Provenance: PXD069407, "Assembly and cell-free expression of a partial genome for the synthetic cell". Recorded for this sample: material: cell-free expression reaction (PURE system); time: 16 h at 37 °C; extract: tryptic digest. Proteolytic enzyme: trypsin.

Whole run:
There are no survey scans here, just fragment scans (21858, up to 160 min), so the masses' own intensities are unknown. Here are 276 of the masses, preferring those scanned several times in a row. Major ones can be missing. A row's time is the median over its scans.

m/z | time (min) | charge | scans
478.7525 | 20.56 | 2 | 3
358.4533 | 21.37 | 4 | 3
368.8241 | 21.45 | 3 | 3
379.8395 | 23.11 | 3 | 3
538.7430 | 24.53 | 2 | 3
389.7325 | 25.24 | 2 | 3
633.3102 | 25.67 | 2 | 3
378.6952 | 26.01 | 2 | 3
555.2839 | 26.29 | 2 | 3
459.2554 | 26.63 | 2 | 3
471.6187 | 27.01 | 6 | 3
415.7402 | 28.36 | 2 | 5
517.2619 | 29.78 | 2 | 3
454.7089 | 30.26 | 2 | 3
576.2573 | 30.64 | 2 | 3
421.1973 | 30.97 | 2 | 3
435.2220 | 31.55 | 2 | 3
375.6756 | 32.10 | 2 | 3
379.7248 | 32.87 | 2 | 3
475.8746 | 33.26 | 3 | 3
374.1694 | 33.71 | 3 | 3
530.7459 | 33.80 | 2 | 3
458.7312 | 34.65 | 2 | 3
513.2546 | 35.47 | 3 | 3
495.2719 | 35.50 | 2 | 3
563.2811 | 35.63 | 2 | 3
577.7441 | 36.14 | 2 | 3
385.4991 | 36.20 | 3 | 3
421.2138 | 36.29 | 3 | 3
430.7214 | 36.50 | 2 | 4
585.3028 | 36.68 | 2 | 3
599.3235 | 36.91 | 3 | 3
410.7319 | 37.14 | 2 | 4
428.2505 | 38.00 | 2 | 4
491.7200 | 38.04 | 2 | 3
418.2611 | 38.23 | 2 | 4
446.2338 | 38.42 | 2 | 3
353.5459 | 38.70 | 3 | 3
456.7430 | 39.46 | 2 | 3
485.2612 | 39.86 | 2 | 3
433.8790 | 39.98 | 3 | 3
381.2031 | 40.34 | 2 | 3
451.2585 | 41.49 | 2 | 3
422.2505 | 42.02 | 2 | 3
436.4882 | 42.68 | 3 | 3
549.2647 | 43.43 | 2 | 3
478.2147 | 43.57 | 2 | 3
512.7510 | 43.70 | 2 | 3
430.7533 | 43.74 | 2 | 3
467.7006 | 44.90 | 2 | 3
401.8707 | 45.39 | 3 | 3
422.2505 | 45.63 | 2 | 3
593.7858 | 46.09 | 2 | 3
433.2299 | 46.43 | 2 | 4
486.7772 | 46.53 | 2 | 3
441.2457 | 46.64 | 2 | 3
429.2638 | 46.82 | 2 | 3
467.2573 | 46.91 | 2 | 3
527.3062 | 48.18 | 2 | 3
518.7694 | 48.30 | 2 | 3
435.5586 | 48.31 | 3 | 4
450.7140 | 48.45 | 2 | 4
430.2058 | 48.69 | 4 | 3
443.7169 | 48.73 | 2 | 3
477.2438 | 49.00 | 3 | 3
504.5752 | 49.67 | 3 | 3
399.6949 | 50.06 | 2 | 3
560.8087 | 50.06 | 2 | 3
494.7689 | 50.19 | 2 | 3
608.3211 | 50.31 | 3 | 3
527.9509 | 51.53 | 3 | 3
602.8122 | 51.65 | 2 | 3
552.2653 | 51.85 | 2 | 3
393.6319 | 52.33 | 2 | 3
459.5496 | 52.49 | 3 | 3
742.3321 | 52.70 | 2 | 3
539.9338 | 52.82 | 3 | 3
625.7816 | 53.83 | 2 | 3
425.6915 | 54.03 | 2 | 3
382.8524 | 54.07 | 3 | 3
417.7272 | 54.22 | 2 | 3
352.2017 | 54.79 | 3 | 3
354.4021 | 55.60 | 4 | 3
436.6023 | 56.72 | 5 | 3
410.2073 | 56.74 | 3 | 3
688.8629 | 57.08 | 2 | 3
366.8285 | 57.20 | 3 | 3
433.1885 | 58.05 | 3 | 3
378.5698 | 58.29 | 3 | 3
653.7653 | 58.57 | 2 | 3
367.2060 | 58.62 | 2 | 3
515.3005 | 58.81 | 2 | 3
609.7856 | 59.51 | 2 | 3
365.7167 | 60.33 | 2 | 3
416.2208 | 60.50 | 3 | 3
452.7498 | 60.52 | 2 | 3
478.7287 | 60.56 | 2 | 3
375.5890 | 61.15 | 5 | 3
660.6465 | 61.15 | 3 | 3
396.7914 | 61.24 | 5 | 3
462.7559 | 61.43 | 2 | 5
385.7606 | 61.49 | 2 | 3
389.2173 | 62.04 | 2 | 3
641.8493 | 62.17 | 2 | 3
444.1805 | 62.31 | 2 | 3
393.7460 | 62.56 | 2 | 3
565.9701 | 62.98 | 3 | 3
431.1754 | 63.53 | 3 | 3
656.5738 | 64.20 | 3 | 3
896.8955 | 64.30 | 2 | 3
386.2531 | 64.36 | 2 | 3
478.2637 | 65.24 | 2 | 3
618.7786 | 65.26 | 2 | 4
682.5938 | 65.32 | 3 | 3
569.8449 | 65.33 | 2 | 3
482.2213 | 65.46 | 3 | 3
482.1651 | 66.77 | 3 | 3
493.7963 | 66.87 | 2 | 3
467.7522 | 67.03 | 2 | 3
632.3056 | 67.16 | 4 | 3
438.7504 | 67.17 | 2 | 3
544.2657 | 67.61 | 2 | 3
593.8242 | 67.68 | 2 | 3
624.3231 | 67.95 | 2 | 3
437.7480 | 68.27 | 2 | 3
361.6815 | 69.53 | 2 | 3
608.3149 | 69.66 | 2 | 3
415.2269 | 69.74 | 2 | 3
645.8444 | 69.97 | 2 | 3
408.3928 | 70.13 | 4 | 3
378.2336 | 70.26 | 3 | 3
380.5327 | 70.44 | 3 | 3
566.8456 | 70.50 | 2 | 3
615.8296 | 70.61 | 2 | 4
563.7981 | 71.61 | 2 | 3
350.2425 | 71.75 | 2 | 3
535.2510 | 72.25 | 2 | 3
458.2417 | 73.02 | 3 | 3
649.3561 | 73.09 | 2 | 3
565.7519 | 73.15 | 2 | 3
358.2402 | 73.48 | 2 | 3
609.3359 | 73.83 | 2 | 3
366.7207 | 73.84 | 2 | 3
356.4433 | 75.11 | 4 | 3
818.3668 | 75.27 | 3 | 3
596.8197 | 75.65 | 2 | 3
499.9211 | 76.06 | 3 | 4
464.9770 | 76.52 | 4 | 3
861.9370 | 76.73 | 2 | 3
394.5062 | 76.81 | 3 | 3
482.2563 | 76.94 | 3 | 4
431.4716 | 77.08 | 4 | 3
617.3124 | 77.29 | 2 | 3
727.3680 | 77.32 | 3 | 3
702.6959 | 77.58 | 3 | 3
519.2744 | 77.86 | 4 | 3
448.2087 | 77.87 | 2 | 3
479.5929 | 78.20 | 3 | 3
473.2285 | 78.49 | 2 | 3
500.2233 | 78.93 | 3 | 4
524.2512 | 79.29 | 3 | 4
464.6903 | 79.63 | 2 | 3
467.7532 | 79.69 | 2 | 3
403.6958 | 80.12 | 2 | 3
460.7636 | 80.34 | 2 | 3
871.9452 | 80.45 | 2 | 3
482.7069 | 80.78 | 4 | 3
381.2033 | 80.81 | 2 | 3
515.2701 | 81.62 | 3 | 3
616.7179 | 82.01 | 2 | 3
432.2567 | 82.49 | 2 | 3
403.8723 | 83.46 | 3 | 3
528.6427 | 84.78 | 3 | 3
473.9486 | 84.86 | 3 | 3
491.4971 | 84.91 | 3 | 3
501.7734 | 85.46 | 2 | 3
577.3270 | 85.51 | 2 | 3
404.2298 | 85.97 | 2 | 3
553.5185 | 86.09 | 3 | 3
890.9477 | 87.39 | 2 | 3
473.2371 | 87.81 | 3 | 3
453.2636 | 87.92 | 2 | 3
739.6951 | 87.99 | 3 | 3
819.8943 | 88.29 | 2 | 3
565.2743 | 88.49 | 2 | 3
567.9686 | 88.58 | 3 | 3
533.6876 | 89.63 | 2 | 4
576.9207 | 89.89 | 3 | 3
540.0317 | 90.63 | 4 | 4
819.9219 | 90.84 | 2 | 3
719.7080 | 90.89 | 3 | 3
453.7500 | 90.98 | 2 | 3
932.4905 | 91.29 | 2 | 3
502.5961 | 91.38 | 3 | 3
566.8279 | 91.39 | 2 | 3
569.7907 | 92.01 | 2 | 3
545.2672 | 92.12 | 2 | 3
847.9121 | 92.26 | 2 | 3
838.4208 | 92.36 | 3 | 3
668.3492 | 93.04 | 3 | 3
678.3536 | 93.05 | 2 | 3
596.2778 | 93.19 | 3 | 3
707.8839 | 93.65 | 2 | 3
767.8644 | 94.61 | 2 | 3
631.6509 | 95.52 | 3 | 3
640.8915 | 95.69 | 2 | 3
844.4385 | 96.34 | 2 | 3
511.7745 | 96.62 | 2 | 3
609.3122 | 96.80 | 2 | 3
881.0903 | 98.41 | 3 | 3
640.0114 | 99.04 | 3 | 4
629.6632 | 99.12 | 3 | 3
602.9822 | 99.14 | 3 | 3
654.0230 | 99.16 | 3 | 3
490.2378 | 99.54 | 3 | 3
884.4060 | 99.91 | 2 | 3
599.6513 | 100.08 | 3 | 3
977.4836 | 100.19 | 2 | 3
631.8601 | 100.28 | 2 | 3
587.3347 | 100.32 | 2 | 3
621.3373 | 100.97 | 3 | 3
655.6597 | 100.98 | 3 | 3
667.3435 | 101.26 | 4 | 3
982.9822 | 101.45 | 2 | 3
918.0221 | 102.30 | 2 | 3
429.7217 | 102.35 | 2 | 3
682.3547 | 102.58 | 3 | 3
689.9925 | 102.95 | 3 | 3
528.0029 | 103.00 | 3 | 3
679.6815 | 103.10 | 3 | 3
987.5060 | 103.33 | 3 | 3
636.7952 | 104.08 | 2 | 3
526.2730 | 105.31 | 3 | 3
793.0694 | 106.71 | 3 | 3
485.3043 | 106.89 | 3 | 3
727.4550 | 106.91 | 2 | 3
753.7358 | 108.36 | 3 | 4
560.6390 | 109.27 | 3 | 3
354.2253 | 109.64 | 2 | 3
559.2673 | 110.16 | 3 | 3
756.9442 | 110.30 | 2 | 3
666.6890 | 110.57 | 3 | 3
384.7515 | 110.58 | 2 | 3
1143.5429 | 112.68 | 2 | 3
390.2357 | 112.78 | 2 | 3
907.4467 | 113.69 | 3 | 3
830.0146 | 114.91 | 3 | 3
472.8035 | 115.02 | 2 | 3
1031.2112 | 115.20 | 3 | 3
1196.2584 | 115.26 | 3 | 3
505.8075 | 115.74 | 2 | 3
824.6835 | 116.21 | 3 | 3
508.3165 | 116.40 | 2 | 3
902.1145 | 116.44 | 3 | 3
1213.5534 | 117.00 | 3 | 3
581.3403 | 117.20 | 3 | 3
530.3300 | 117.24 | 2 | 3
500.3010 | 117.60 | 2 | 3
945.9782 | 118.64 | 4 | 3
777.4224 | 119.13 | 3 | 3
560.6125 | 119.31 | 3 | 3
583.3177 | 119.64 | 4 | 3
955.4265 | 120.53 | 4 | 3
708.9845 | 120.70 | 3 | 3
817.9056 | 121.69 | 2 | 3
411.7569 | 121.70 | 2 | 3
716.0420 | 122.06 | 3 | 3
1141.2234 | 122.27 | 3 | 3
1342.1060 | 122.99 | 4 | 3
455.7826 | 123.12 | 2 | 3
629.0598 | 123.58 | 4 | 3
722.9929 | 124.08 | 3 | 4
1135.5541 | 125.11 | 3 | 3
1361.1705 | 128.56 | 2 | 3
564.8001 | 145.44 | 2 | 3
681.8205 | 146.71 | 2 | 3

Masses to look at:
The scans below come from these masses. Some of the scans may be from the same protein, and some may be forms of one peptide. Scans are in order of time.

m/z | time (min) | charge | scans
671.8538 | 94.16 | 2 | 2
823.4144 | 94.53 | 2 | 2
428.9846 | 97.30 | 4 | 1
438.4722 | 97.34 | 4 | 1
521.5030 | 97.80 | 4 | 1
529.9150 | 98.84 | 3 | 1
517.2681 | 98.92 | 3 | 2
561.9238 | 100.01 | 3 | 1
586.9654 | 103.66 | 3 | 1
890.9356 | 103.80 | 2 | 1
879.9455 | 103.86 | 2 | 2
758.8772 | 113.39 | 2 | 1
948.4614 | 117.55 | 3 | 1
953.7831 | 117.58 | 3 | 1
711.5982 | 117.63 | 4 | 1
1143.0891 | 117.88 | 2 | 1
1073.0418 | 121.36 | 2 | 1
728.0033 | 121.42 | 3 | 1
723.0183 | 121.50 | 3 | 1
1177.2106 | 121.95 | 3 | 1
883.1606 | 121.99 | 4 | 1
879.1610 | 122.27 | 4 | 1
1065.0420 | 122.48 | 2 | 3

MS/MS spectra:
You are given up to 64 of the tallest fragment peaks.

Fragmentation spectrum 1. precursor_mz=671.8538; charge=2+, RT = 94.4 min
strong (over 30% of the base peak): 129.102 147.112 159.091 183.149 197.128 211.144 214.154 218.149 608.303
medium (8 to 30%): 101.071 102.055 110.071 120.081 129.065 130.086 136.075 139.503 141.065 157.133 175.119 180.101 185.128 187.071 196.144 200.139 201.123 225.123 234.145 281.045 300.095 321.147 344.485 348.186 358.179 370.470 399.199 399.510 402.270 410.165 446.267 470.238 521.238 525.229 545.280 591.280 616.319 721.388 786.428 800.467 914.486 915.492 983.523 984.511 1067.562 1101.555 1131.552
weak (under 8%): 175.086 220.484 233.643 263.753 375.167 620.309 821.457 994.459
Candidate peptides: {"QLGEDPW[Oxidation]VAIAK": "65%", "QLGEDP[Oxidation]WVAIAK": "10%"}
These differ only in where the modification sits.
Peak annotations, taking the likeliest candidate: immonium W at 159.091 | y1-H2O at 129.102 | y1 at 147.112 | a2 at 214.154 | y2 at 218.149 | y7 at 800.467 | b5-H2O at 525.229 | y4 at 402.270 | y1-NH3 at 130.086 | y10 at 1101.555 | immonium E at 102.055 | int(PW[Oxidation]VA) at 470.238 | y8 at 915.492 | y2-H2O at 200.139 | b2-NH3 at 225.123 | y2-NH3 at 201.123 | a1 at 101.071 | int(PW[Oxidation]V) at 399.199 | b9-H2O at 994.459

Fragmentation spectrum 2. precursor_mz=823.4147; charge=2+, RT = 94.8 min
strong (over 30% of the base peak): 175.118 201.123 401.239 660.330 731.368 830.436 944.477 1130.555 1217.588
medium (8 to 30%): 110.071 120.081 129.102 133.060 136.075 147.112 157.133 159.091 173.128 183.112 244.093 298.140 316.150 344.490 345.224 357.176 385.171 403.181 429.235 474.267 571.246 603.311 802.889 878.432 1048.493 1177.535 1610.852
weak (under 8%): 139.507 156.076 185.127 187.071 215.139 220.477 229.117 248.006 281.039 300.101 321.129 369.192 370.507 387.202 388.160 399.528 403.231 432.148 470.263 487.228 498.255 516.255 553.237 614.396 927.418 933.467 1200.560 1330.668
Candidate peptides: {"LSDISWNVAGEEAVR": "99%"}
Peak annotations: y9 at 944.477 | y11 at 1217.588 | b2 at 201.123 | y10 at 1130.555 | y7 at 731.368 | y1 at 175.118 | y6 at 660.330 | y8 at 830.436 | a4 at 401.239 | b3 at 316.150 | y4 at 474.267 | immonium W at 159.091 | int(SDIS) at 403.181 | a2 at 173.128 | b3-H2O at 298.140 | b2-H2O at 183.112 | int(VAGE) at 357.176 | b4 at 429.235 | y5 at 603.311 | y3 at 345.224 | y11-NH3 at 1200.560 | int(ISW-H2O) at 369.192 | int(SWNV) at 487.228 | int(DI) at 229.117 | int(GE) at 187.071 | b5-H2O at 498.255 | int(SWN) at 388.160 | y12 at 1330.668 | int(ISW) at 387.202

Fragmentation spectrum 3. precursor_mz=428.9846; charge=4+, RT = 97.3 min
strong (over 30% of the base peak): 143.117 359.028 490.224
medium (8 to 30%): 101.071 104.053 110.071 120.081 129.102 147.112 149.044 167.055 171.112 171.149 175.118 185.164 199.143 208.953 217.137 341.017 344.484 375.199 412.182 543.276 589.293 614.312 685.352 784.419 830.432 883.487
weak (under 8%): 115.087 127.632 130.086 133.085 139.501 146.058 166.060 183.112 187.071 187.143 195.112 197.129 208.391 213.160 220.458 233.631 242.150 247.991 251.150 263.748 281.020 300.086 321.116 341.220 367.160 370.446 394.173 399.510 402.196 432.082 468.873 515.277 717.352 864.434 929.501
Candidate peptides: {"KGDEIAAVVLQVDAER": "99%"}
Peak annotations: y4 at 490.224 | y3 at 375.199 | y5 at 589.293 | y1 at 175.118 | b5 at 543.276 | b4-H2O at 412.182 | immonium Q at 101.071 | b9 at 883.487 | y7 at 830.432 | b8 at 784.419 | b6 at 614.312 | b7 at 685.352 | y8 at 929.501 | int(AAV) at 242.150 | y6 at 717.352 | int(VLQ) at 341.220

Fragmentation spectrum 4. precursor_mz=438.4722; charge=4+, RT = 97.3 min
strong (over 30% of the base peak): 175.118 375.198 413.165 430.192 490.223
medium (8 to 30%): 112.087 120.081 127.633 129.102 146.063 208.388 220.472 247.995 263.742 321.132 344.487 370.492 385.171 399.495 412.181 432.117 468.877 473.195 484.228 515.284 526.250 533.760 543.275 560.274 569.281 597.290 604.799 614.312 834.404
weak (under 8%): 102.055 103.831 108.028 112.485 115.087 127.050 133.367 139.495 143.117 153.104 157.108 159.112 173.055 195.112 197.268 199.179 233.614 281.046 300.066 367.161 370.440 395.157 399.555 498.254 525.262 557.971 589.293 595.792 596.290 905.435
Candidate peptides: unidentified

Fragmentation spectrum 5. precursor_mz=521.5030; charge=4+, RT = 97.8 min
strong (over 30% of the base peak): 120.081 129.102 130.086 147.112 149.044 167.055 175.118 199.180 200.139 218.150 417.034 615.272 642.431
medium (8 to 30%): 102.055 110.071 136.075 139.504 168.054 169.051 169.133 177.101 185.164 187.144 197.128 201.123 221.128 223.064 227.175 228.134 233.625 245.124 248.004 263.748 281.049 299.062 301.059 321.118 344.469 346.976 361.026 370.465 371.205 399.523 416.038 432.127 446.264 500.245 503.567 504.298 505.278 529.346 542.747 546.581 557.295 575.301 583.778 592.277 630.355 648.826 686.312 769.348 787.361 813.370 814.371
Candidate peptides: {"DRVEDATLVLSVGDEVEAK with a calcium ion in place of two protons (+37.947 Da); the site is not settled": "90%"}
Peak annotations: b5 at 615.272 | y1-H2O at 129.102 | y2-H2O at 200.139 | y2 at 218.150 | y1 at 147.112 | y1-NH3 at 130.086 | b6 at 686.312 | immonium E at 102.055 | b4 at 500.245 | y11++ at 592.277 | y2-NH3 at 201.123 | b3 at 371.205 | b7 at 787.361 | y4 at 446.264 | y12++ at 648.826 | y5 at 575.301 | b3-H2O++ at 177.101 | y10++ at 542.747 | y5-H2O at 557.295 | b7-H2O at 769.348

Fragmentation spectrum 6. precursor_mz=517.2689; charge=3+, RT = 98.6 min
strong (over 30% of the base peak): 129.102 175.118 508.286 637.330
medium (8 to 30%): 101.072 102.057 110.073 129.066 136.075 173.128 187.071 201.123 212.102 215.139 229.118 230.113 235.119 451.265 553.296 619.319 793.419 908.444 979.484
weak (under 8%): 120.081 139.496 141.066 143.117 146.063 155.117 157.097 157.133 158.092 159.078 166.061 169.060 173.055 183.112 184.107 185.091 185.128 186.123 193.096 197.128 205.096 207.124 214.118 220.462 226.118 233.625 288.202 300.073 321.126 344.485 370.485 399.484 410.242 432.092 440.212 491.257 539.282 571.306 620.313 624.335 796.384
Candidate peptides: {"GATVELADGVEGYLR": "99%"}
Peak annotations: y5 at 637.330 | y4 at 508.286 | y1 at 175.118 | int(GV-CO) at 129.102 | immonium Y at 136.075 | b3-H2O at 212.102 | y5-H2O at 619.319 | int(TV) at 201.123 | int(TV-CO) at 173.128 | y8 at 908.444 | a2 at 101.072 | b6-H2O at 553.296 | b3 at 230.113 | b2 at 129.066 | y3 at 451.265 | y7 at 793.419 | y9 at 979.484 | int(AD) at 187.071 | int(VE) at 229.118 | int(GV) at 157.097 | b5-H2O at 440.212 | b7-H2O at 624.335 | b9-H2O at 796.384 | int(TV-H2O) at 183.112 | int(LA) at 185.128 | int(LA-CO) at 157.133 | y1-NH3 at 158.092 | y2 at 288.202 | int(DG) at 173.055 | y4-NH3 at 491.257 | b6 at 571.306

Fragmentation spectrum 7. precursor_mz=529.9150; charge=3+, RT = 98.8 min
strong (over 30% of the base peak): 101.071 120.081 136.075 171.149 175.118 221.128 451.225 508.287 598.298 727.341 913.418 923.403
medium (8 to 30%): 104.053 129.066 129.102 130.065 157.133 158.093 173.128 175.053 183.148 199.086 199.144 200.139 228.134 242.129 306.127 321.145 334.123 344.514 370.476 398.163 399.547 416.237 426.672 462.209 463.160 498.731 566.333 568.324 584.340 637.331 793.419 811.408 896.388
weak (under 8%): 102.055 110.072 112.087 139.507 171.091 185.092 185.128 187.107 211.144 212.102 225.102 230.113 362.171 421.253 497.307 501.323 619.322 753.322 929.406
Candidate peptides: {"GATVELADGVEGYLR and a calcium ion in place of two protons (+37.947 Da), position not fixed by the fragments": "40%"}
Peak annotations: y1 at 175.118 | a2 at 101.071 | y4 at 508.287 | immonium Y at 136.075 | y5 at 637.331 | b2 at 129.066 | y7 at 793.419 | y1-NH3 at 158.093 | y5-H2O at 619.322 | b3-H2O at 212.102 | b3 at 230.113 | immonium E at 102.055 | immonium R-NH3 at 112.087

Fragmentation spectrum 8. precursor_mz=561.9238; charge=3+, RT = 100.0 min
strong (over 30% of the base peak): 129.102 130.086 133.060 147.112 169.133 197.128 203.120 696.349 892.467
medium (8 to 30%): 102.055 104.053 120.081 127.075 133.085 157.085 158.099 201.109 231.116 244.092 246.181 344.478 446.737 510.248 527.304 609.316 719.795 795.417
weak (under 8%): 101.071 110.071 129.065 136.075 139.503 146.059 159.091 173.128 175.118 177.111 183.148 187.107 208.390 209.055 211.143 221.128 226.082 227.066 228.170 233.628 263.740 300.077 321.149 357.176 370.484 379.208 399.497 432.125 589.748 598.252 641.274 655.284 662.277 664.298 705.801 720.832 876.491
Candidate peptides: {"DQLLENLQEGMEVK with a calcium ion in place of two protons (+37.947 Da); the site is not settled": "40%"}
Peak annotations: y1-H2O at 129.102 | y1 at 147.112 | y1-NH3 at 130.086 | y2 at 246.181 | b2 at 244.092 | immonium M at 104.053 | immonium E at 102.055 | y11-H2O++ at 655.284 | b2-NH3 at 227.066 | y12++ at 720.832 | immonium Q at 101.071 | y11++ at 664.298 | b2-H2O at 226.082 | y2-H2O at 228.170 | b3 at 357.176

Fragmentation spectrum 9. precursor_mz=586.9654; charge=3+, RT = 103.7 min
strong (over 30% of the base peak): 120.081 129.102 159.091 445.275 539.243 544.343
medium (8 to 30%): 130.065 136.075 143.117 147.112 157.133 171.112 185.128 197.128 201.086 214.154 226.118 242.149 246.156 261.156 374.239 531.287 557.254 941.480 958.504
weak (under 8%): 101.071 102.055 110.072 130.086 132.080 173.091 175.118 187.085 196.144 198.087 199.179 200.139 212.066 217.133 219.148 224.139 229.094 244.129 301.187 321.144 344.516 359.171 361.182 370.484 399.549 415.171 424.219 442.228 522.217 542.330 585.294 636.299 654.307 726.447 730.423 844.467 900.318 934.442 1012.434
Candidate peptides: {"QLAEDPFNNWVALNK": "99%"}
Peak annotations: immonium F at 120.081 | immonium W at 159.091 | y4 at 445.275 | y5 at 544.343 | y1-H2O at 129.102 | b5-H2O at 539.243 | y1 at 147.112 | b5 at 557.254 | y3 at 374.239 | a2 at 214.154 | int(AE) at 201.086 | int(VA) at 171.112 | y2 at 261.156 | int(VA-CO) at 143.117 | int(LA) at 185.128 | int(LA-CO) at 157.133 | y8-NH3 at 941.480 | y8 at 958.504 | b2 at 242.149 | y1-NH3 at 130.086 | immonium E at 102.055 | b4-H2O at 424.219 | b6 at 654.307 | y2-NH3 at 244.129 | y6 at 730.423 | y7 at 844.467 | int(NN) at 229.094 | int(NNW) at 415.171 | int(PFN) at 359.171 | int(AE-CO) at 173.091 | b9-NH3 at 1012.434 | b4 at 442.228 | b6-H2O at 636.299 | b2-H2O at 224.139 | a1 at 101.071

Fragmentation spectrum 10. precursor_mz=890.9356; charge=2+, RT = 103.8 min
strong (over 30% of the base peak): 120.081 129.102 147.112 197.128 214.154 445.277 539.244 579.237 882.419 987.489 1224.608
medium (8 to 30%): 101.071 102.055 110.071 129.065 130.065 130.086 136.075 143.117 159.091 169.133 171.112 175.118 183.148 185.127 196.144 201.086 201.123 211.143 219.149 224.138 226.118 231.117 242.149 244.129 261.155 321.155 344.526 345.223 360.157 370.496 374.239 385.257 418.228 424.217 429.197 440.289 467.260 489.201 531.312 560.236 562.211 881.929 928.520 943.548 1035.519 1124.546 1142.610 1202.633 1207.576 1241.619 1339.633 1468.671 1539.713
Against scan 9, the neutral mass is about 21.98 Da heavier. Recurring here: scan 9's b2, y1, y2, y3 and y4. Shifted by that mass: scan 9's b5 to 579.237.
Candidate peptides: {"QLAEDPFNNWVALNK and a sodium ion in place of a proton (+21.982 Da), position not fixed by the fragments": "90%"}
Peak annotations: y1-H2O at 129.102 | a2 at 214.154 | immonium F at 120.081 | y1 at 147.112 | b5 at 579.237 | prec-NH3++ at 882.419 | y4 at 445.277 | b5-NH3 at 562.211 | y3 at 374.239 | y2 at 261.155 | b2 at 242.149 | y1-NH3 at 130.086 | immonium W at 159.091 | prec-H2O++ at 881.929 | y13 at 1539.713 | y10 at 1202.633 | b2-H2O at 224.138 | a1 at 101.071 | y11 at 1339.633 | y2-NH3 at 244.129 | immonium E at 102.055 | y12 at 1468.671 | b4-H2O at 424.217

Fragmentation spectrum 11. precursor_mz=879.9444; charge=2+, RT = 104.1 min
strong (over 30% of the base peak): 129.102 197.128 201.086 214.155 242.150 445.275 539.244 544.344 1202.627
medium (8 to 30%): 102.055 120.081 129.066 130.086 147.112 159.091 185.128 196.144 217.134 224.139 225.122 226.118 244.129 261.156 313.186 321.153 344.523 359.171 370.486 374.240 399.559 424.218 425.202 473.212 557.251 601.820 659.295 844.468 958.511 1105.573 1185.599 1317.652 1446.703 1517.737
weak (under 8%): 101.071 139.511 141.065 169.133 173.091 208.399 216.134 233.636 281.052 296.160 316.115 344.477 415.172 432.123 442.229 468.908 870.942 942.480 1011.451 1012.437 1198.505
Same neutral mass as scan 9, in a different charge state and at about the same time. Recurring here: that scan's b5, y1, y2, y3, y4, y5, y7 and y8.
Candidate peptides: {"QLAEDPFNNWVALNK": "99%"}
Peak annotations: a2 at 214.155 | y4 at 445.275 | y10 at 1202.627 | y1-H2O at 129.102 | b5-H2O at 539.244 | int(AE) at 201.086 | y5 at 544.344 | b2 at 242.150 | y1 at 147.112 | y3 at 374.240 | y2 at 261.156 | b2-H2O at 224.139 | b4-H2O at 424.218 | y8 at 958.511 | y11 at 1317.652 | immonium E at 102.055 | immonium W at 159.091 | y13 at 1517.737 | y1-NH3 at 130.086 | b2-NH3 at 225.122 | y7 at 844.468 | y9 at 1105.573 | y2-NH3 at 244.129 | b3 at 313.186 | y12 at 1446.703 | y10-NH3 at 1185.599 | int(LA) at 185.128 | immonium F at 120.081 | b5 at 557.251 | int(PFNN) at 473.212 | y10++ at 601.820 | int(PFNNW) at 659.295 | b4-NH3 at 425.202 | int(PFN) at 359.171 | int(AED) at 316.115 | b9-H2O at 1011.451 | b9-NH3 at 1012.437 | a1 at 101.071 | b10-NH3 at 1198.505 | b3-NH3 at 296.160 | b4 at 442.229 | prec-H2O++ at 870.942 | int(AE-CO) at 173.091 | int(NNW) at 415.172

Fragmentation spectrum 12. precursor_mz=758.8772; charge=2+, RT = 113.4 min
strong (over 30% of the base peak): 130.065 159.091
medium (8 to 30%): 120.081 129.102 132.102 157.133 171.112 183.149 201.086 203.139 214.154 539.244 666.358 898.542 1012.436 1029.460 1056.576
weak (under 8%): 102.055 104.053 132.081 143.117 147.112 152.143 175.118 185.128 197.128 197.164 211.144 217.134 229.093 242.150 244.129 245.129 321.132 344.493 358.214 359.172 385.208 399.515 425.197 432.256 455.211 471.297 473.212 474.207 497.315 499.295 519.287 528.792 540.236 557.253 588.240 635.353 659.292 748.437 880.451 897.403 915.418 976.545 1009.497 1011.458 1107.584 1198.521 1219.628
Against scan 11, the neutral mass is about 242.13 Da lighter. Recurring here: that scan's b2 and b5. Shifted by that mass: that scan's y3 to 132.102 (y1 here), y4 to 203.139 (y2 here).
Candidate peptides: {"QLAEDPFNNWVAL": "99%"}
Peak annotations: immonium W at 159.091 | y2 at 203.139 | y1 at 132.102 | b9 at 1029.460 | immonium F at 120.081 | b9-NH3 at 1012.436 | int(VA) at 171.112 | b5-H2O at 539.244 | a2 at 214.154 | int(AE) at 201.086 | b5 at 557.253 | int(PFNN) at 473.212 | y2-H2O at 185.128 | b9-H2O at 1011.458 | b8 at 915.418 | int(PFNNW) at 659.292 | int(VA-CO) at 143.117 | b5-NH3 at 540.236 | immonium E at 102.055 | b2 at 242.150 | int(PF) at 245.129 | b10-NH3 at 1198.521 | int(PF-CO) at 217.134 | int(PFN) at 359.172 | int(NN) at 229.093 | b8-H2O at 897.403 | b4-NH3 at 425.197

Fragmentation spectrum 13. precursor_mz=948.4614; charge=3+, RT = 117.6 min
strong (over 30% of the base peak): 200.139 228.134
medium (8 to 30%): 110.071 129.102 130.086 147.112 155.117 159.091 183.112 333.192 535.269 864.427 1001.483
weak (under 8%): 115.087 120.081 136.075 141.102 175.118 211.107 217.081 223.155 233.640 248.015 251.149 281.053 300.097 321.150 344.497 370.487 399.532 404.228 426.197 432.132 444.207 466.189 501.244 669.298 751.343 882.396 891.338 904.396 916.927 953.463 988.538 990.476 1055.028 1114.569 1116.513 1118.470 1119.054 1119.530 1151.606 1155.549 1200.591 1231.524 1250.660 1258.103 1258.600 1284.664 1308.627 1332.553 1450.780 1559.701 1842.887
Candidate peptides: {"NLTDYGAFVDLGGVDGLLHITDMAWK plus a sodium ion in place of a proton (+21.982 Da), site not determined": "90%"}
Peak annotations: a2 at 200.139 | b2 at 228.134 | immonium W at 159.091 | y1 at 147.112 | immonium H at 110.071 | y4 at 535.269 | y8 at 1001.483 | y7 at 864.427 | y1-NH3 at 130.086 | y1-H2O at 129.102 | y2 at 333.192 | b4 at 444.207 | b10 at 1118.470 | immonium F at 120.081 | immonium Y at 136.075 | y3 at 404.228 | y6 at 751.343 | y9 at 1114.569 | y24++ at 1308.627 | y21++ at 1119.054 | y8++ at 501.244 | y11 at 1284.664 | y23++ isotope at 1258.600 | b2-NH3 at 211.107 | y22++ at 1200.591 | b15 at 1559.701 | b18 at 1842.887 | b4-H2O at 426.197 | int(LH-CO) at 223.155 | y19++ at 1055.028 | int(LH) at 251.149 | b19++ at 990.476 | b8 at 882.396 | int(TD) at 217.081 | y23++ at 1258.103

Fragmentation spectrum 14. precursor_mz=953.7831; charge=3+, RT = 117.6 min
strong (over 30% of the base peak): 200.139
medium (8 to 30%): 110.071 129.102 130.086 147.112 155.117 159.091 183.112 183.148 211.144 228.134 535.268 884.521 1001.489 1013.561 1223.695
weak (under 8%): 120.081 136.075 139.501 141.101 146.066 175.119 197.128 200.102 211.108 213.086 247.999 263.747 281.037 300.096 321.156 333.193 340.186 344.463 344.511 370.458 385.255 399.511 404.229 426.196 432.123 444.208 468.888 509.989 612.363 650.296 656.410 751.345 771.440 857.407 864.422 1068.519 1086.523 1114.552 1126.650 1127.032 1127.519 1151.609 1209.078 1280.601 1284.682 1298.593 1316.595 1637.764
Against scan 13, the neutral mass is about 15.97 Da heavier. The peaks in common include scan 13's y2, y3, y4, y6, y7, y8, y9 and y11. Shifted by that mass, divided by the ion's charge: that scan's y21++ to 1127.032, y24++ to 1316.595.
Candidate peptides: {"NLTDYGAFVDLGGVDGLLHITDMAWK + a calcium ion in place of two protons (+37.947 Da) (site open)": "90%"}
Peak annotations: a2 at 200.139 | b2 at 228.134 | immonium W at 159.091 | y4 at 535.268 | y1 at 147.112 | y1-H2O at 129.102 | y1-NH3 at 130.086 | y8 at 1001.489 | immonium H at 110.071 | immonium Y at 136.075 | y7 at 864.422 | immonium F at 120.081 | b4 at 444.208 | y3 at 404.229 | y11 at 1284.682 | b2-NH3 at 211.108 | y2 at 333.193 | y21++ at 1127.032 | y9 at 1114.552 | y6 at 751.345 | y24++ at 1316.595 | b4-H2O at 426.196 | y5 at 650.296

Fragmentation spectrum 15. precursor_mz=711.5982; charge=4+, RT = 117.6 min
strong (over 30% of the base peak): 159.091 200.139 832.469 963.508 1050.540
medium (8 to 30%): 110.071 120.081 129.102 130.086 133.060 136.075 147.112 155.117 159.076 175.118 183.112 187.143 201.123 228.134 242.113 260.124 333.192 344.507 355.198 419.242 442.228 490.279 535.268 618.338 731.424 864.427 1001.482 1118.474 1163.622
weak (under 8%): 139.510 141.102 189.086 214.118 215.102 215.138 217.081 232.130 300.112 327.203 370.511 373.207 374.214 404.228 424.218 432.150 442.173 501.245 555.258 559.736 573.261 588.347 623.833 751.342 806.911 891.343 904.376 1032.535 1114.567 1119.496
Candidate peptides: {"NLTDYGAFVDLGGVDGLLHITDMAWK with a sodium ion in place of a proton (+21.982 Da); the site is not settled": "40%"}
Peak annotations: a2 at 200.139 | immonium W at 159.091 | immonium F at 120.081 | immonium H at 110.071 | y1 at 147.112 | b2 at 228.134 | immonium Y at 136.075 | y1-H2O at 129.102 | y4 at 535.268 | y1-NH3 at 130.086 | y7 at 864.427 | y8 at 1001.482 | b10 at 1118.474 | int(LT-CO) at 187.143 | y2 at 333.192 | int(GGV) at 214.118 | y6 at 751.342 | y8++ at 501.245 | y3 at 404.228 | y9 at 1114.567 | b8 at 904.376 | int(LT) at 215.138 | y15++ at 806.911 | int(TD) at 217.081 | int(LGGV) at 327.203 | int(VD) at 215.102 | int(TD-CO) at 189.086

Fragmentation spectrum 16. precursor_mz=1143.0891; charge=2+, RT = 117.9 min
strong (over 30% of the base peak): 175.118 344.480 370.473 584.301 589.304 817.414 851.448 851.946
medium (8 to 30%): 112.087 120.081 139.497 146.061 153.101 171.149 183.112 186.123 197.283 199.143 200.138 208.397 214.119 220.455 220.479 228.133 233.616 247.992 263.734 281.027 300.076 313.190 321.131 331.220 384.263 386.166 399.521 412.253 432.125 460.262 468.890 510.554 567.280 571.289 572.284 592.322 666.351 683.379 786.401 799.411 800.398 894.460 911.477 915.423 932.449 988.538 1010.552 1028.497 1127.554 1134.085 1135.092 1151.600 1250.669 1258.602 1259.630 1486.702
Candidate peptides: {"VVNVGDVVEVMVLDIDEERR": "99%"}
Peak annotations: y6 at 817.414 | y1 at 175.118 | y4 at 589.304 | y14++ isotope at 851.946 | b6 at 584.301 | y14++ at 851.448 | b9 at 911.477 | b10 at 1010.552 | y7 at 932.449 | y2 at 331.220 | int(VN-CO) at 186.123 | b2 at 199.143 | y3 at 460.262 | int(NVGD) at 386.166 | b4 at 412.253 | int(VN) at 214.119 | b6-NH3 at 567.280 | a2 at 171.149 | b7 at 683.379 | y7-NH3 at 915.423 | b3 at 313.190 | y4-H2O at 571.289 | b7-NH3 at 666.351 | y8-NH3 at 1028.497 | y6-H2O at 799.411 | a4 at 384.263 | immonium R-NH3 at 112.087 | y12-NH3 at 1486.702 | y9-NH3 at 1127.554 | y4-NH3 at 572.284 | y10-NH3 at 1258.602 | y6-NH3 at 800.398 | b9-NH3 at 894.460 | prec-H2O++ at 1134.085

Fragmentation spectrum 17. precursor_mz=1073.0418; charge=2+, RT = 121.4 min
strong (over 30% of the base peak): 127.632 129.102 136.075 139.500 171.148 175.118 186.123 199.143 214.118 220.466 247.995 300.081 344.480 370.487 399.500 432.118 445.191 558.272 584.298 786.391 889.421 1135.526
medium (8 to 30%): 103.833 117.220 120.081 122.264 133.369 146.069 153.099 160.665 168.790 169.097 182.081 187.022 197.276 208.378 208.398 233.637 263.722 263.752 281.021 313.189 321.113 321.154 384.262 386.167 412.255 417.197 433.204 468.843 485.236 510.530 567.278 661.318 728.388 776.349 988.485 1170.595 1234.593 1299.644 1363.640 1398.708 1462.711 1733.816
Compared with scan 16, the neutral mass is about 140.09 Da lighter. Shared peaks include scan 16's b2, b3, b4, b6 and y1.
Candidate peptides: {"VVNVGDVVEVM[Oxidation]VLDIDEER": "99%"}
Peak annotations: y1 at 175.118 | b2 at 199.143 | b6 at 584.298 | y7 at 889.421 | a2 at 171.148 | y9 at 1135.526 | y11 at 1363.640 | b4 at 412.255 | b3 at 313.189 | y11-CH4SO at 1299.644 | y5 at 661.318 | a4 at 384.262 | int(NVGD) at 386.167 | y3 at 433.204 | y12 at 1462.711 | y6 at 776.349 | y10 at 1234.593 | y10-CH4SO at 1170.595 | y8 at 988.485 | y12-CH4SO at 1398.708 | b6-NH3 at 567.278 | y15 at 1733.816

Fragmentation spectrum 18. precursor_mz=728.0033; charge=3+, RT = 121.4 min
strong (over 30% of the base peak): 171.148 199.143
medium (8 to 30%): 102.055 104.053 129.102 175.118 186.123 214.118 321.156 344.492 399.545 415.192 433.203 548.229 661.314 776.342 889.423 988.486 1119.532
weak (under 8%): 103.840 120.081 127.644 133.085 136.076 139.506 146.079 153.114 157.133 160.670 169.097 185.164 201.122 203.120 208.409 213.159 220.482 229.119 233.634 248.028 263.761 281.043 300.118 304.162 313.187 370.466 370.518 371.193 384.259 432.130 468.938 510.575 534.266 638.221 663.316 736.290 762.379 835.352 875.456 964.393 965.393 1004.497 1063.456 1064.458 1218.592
Against scan 17, the neutral mass is about 36.92 Da heavier. Recurring here: that scan's b2, b3, y1, y3, y5, y6, y7 and y8.
Candidate peptides: {"VVNVGDVVEVMVLDIDEER with an iron(III) ion in place of three protons (+52.911 Da); the site is not settled": "90%"}
Peak annotations: a2 at 171.148 | b2 at 199.143 | y7 at 889.423 | y1 at 175.118 | y4 at 548.229 | immonium M at 104.053 | int(VN-CO) at 186.123 | y3 at 433.203 | y8 at 988.486 | y5 at 661.314 | y6 at 776.342 | y9 at 1119.532 | int(VN) at 214.118 | y3-H2O at 415.192 | immonium E at 102.055 | b3 at 313.187 | int(VL) at 213.159 | b9 isotope at 965.393 | b9 at 964.393 | int(VL-CO) at 185.164 | int(VE-CO) at 201.122 | b10 isotope at 1064.458 | y2 at 304.162 | int(VE) at 229.119 | b10 at 1063.456 | b8 at 835.352 | y10 at 1218.592 | b7 at 736.290

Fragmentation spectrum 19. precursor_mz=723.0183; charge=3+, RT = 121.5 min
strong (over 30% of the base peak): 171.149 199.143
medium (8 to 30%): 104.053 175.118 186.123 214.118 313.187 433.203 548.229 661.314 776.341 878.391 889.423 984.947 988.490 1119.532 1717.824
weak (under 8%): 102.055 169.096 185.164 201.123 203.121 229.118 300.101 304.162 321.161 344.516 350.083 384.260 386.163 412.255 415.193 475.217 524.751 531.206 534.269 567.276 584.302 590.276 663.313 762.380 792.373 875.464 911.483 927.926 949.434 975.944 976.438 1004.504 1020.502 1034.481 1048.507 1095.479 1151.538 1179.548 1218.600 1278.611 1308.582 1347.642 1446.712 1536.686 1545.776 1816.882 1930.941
Against scan 18, this peptide measures about 14.95 Da lighter. Recurring here: scan 18's y3, y4, y5, y6, y7, y8, y9 and y10. Moved by the same mass: that scan's b9 to 949.434, b10 to 1048.507.
Candidate peptides: {"VVNVGDVVEVMVLDIDEER and a potassium ion in place of a proton (+37.956 Da), position not fixed by the fragments": "90%"}
Peak annotations: a2 at 171.149 | b2 at 199.143 | y1 at 175.118 | y7 at 889.423 | y3 at 433.203 | y17++ at 984.947 | int(VN-CO) at 186.123 | y5 at 661.314 | int(VN) at 214.118 | immonium M at 104.053 | y6 at 776.341 | y8 at 988.490 | y4 at 548.229 | y15++ at 878.391 | y9 at 1119.532 | b3 at 313.187 | b16-NH3 at 1717.824 | b9 at 949.434 | b10 at 1048.507 | b11 at 1179.548 | y17-NH3++ at 976.438 | y10 at 1218.600 | y3-H2O at 415.193 | y16++ at 927.926 | a4 at 384.260 | y2 at 304.162 | y12 at 1446.712 | b4 at 412.255 | int(VE-CO) at 201.123 | y18++ at 1034.481 | int(VE) at 229.118 | y11 at 1347.642 | immonium E at 102.055 | y17-H2O++ at 975.944 | y13 at 1545.776 | b12 at 1278.611 | y4-NH3 at 531.206

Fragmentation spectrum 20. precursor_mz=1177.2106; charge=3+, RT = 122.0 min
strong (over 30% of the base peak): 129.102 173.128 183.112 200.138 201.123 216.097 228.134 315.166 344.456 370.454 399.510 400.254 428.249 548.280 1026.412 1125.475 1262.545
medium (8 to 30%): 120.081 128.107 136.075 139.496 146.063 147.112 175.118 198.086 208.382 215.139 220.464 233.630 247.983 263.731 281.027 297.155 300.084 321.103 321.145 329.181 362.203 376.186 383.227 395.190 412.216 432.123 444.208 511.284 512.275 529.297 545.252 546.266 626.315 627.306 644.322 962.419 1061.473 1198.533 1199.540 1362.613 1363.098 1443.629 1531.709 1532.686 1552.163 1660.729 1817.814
Candidate peptides: {"VTNLTDYGCFVEIEEGVEGLVHVSEM[Oxidation]DWTNK": "90%"}
Peak annotations: int(NL-CO) at 200.138 | a4 at 400.254 | b2-H2O at 183.112 | b4 at 428.249 | b2 at 201.123 | int(TN) at 216.097 | y4 at 548.280 | int(NL) at 228.134 | b3 at 315.166 | y8 at 1026.412 | y10 at 1262.545 | a2 at 173.128 | y1-H2O at 129.102 | y9 at 1125.475 | y3 at 362.203 | b3-H2O at 297.155 | y13 at 1531.709 | b5 at 529.297 | b5-H2O at 511.284 | int(TNL) at 329.181 | immonium F at 120.081 | int(NLTD) at 444.208 | b6-NH3 at 627.306 | y8-CH4SO at 962.419 | immonium Y at 136.075 | b6-H2O at 626.315 | b6 at 644.322 | y1 at 147.112 | int(FVE) at 376.186 | b5-NH3 at 512.275 | int(TN-H2O) at 198.086 | y25++ at 1443.629 | int(LT) at 215.139

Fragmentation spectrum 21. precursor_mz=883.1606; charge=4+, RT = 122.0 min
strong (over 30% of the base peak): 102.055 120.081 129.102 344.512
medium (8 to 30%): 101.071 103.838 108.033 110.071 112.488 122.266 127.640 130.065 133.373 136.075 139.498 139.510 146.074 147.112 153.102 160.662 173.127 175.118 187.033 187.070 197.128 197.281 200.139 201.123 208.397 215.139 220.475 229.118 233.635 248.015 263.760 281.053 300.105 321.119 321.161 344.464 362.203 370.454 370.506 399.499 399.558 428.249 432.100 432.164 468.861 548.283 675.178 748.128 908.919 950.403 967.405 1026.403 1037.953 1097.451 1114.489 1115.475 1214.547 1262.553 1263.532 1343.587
Same neutral mass as scan 20, at another charge and at about the same time. The peaks in common include scan 20's b2, b4, y1, y3, y4, y8 and y10.
Candidate peptides: {"VTNLTDYGCFVEIEEGVEGLVHVSEM[Oxidation]DWTNK": "90%"}
Peak annotations: immonium F at 120.081 | y1-H2O at 129.102 | immonium E at 102.055 | b2 at 201.123 | immonium Y at 136.075 | b10 at 1114.489 | y4 at 548.283 | y10 at 1262.553 | b4 at 428.249 | y8 at 1026.403 | b9-NH3 at 950.403 | y18++ at 1037.953 | b10-NH3 at 1097.451 | b9 at 967.405 | y3 at 362.203 | immonium H at 110.071 | a2 at 173.127 | y11-H2O at 1343.587 | y16++ at 908.919 | y1 at 147.112

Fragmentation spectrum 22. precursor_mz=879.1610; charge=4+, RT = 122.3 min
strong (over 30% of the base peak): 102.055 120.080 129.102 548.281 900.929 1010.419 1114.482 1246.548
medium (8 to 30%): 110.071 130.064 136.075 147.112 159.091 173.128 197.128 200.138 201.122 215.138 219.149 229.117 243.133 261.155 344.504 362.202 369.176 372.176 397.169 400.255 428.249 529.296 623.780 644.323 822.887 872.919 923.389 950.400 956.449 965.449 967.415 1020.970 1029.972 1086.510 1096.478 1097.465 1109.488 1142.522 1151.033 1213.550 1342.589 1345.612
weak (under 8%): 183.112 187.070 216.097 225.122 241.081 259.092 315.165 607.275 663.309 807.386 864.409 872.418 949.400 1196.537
Compared with scan 20, this peptide measures about 16.00 Da lighter. The peaks in common include scan 20's b2, b3, b4, b5, b6, y1, y3 and y4. Shifted by that mass: scan 20's y8 to 1010.419, y9 to 1109.488, y10 to 1246.548.
Candidate peptides: {"VTNLTDYGCFVEIEEGVEGLVHVSEMDWTNK": "99%"}
Peak annotations: immonium F at 120.080 | y8 at 1010.419 | y4 at 548.281 | y1-H2O at 129.102 | y16++ at 900.929 | y10 at 1246.548 | immonium E at 102.055 | b10 at 1114.482 | int(LT) at 215.138 | b9 at 967.415 | y18++ at 1029.972 | b4 at 428.249 | y9 at 1109.488 | y17++ at 965.449 | b2 at 201.122 | y3 at 362.202 | y19++ at 1086.510 | b10-NH3 at 1097.465 | int(VE) at 229.117 | int(EI) at 243.133 | a2 at 173.128 | y11 at 1345.612 | y1 at 147.112 | int(LT-H2O) at 197.128 | b12 at 1342.589 | immonium W at 159.091 | immonium Y at 136.075 | int(EIE) at 372.176 | y2 at 261.155 | y20++ at 1151.033 | y14++ at 822.887 | immonium H at 110.071 | y18-H2O++ at 1020.970 | b10-H2O at 1096.478 | a4 at 400.255 | b6 at 644.323 | y10++ at 623.780 | y17-H2O++ at 956.449 | y15++ isotope at 872.919 | y7 at 923.389 | b11 at 1213.550 | y20-NH3++ at 1142.522 | b5 at 529.296 | b2-H2O at 183.112 | int(EE-H2O) at 241.081 | b9-H2O at 949.400 | b7 at 807.386 | y15++ at 872.418 | y5 at 663.309 | int(TN) at 216.097 | int(EI-H2O) at 225.122 | b8 at 864.409 | int(EG) at 187.070 | int(EE) at 259.092 | b3 at 315.165

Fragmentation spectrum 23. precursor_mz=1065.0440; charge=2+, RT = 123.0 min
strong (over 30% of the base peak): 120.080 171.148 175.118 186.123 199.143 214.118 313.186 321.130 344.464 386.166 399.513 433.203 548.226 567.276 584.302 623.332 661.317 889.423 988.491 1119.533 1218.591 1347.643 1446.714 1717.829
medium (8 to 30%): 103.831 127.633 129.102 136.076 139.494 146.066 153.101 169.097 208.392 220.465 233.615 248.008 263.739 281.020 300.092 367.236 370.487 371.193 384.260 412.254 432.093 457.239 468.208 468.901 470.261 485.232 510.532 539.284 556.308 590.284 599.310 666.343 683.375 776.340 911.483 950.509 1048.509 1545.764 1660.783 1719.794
Against scan 17, this peptide measures about 16.00 Da lighter. Shared peaks include scan 17's b4, b6, y1, y3, y5, y6, y7 and y8. Shifted by that mass: that scan's y9 to 1119.533, y10 to 1218.591, y11 to 1347.643, y12 to 1446.714, y15 to 1717.829.
Candidate peptides: {"VVNVGDVVEVMVLDIDEER": "99%"}
Peak annotations: y9 at 1119.533 | y12 at 1446.714 | y11 at 1347.643 | int(VN) at 214.118 | int(VN-CO) at 186.123 | y8 at 988.491 | b6 at 584.302 | y10 at 1218.591 | y7 at 889.423 | b2 at 199.143 | y1 at 175.118 | a2 at 171.148 | y3 at 433.203 | b6-NH3 at 567.276 | y15 at 1717.829 | b3 at 313.186 | y5 at 661.317 | int(NVGD) at 386.166 | y4 at 548.226 | a4 at 384.260 | b4 at 412.254 | y6 at 776.340 | y13 at 1545.764 | int(VGDV) at 371.193 | b9 at 911.483 | b7-NH3 at 666.343 | b7 at 683.375 | y14 at 1660.783 | a6 at 556.308

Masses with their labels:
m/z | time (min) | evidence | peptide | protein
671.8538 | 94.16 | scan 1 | QLGEDPW[Oxidation]VAIAK (uncertain) | rpsA, if the peptide is right
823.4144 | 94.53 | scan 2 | LSDISWNVAGEEAVR | rpsA
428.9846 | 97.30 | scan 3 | KGDEIAAVVLQVDAER | rpsA
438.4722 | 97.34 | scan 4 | unknown | -
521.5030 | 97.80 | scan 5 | DRVEDATLVLSVGDEVEAK, carrying a calcium ion in place of two protons (+37.947 Da) at an undetermined site | rpsA
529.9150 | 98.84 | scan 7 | GATVELADGVEGYLR + a calcium ion in place of two protons (+37.947 Da) (site open) (only a guess) | rpsA, if the peptide is right
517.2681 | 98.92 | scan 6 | GATVELADGVEGYLR | rpsA
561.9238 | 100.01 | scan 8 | DQLLENLQEGMEVK plus a calcium ion in place of two protons (+37.947 Da), site not determined (only a guess) | rpsA, if the peptide is right
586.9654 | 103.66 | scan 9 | QLAEDPFNNWVALNK | rpsA
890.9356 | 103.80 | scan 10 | QLAEDPFNNWVALNK with a sodium ion in place of a proton (+21.982 Da); the site is not settled | rpsA
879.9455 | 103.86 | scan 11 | QLAEDPFNNWVALNK | rpsA
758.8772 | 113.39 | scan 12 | QLAEDPFNNWVAL | rpsA
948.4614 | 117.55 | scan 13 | NLTDYGAFVDLGGVDGLLHITDMAWK + a sodium ion in place of a proton (+21.982 Da) (site open) | rpsA
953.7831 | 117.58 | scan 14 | NLTDYGAFVDLGGVDGLLHITDMAWK, carrying a calcium ion in place of two protons (+37.947 Da) at an undetermined site | rpsA
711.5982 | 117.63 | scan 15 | NLTDYGAFVDLGGVDGLLHITDMAWK + a sodium ion in place of a proton (+21.982 Da) (site open) (only a guess) | rpsA, if the peptide is right
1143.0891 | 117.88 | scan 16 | VVNVGDVVEVMVLDIDEERR | rpsA
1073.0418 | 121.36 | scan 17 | VVNVGDVVEVM[Oxidation]VLDIDEER | rpsA
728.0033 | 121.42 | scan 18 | VVNVGDVVEVMVLDIDEER plus an iron(III) ion in place of three protons (+52.911 Da), site not determined | rpsA
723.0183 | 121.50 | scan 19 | VVNVGDVVEVMVLDIDEER plus a potassium ion in place of a proton (+37.956 Da), site not determined | rpsA
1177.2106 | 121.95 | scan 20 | VTNLTDYGCFVEIEEGVEGLVHVSEM[Oxidation]DWTNK | rpsA
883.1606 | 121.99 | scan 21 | VTNLTDYGCFVEIEEGVEGLVHVSEM[Oxidation]DWTNK | rpsA
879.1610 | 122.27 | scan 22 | VTNLTDYGCFVEIEEGVEGLVHVSEMDWTNK | rpsA
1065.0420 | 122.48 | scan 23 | VVNVGDVVEVMVLDIDEER | rpsA

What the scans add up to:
- Scans 2, 3, 5, 6, 9, 10, 11, 12, 13, 14, 16, 17, 18, 19, 20, 21, 22 and 23: 10 peptides of Small ribosomal subunit protein bS1 (rpsA, P0AG69, Escherichia coli). These scans cover residues 201-226, 284-314, 321-340, 393-407, 411-426, 435-449, 465-479 and 486-504 of its 557 residues. Scans 1, 7, 8 and 15 may belong here too.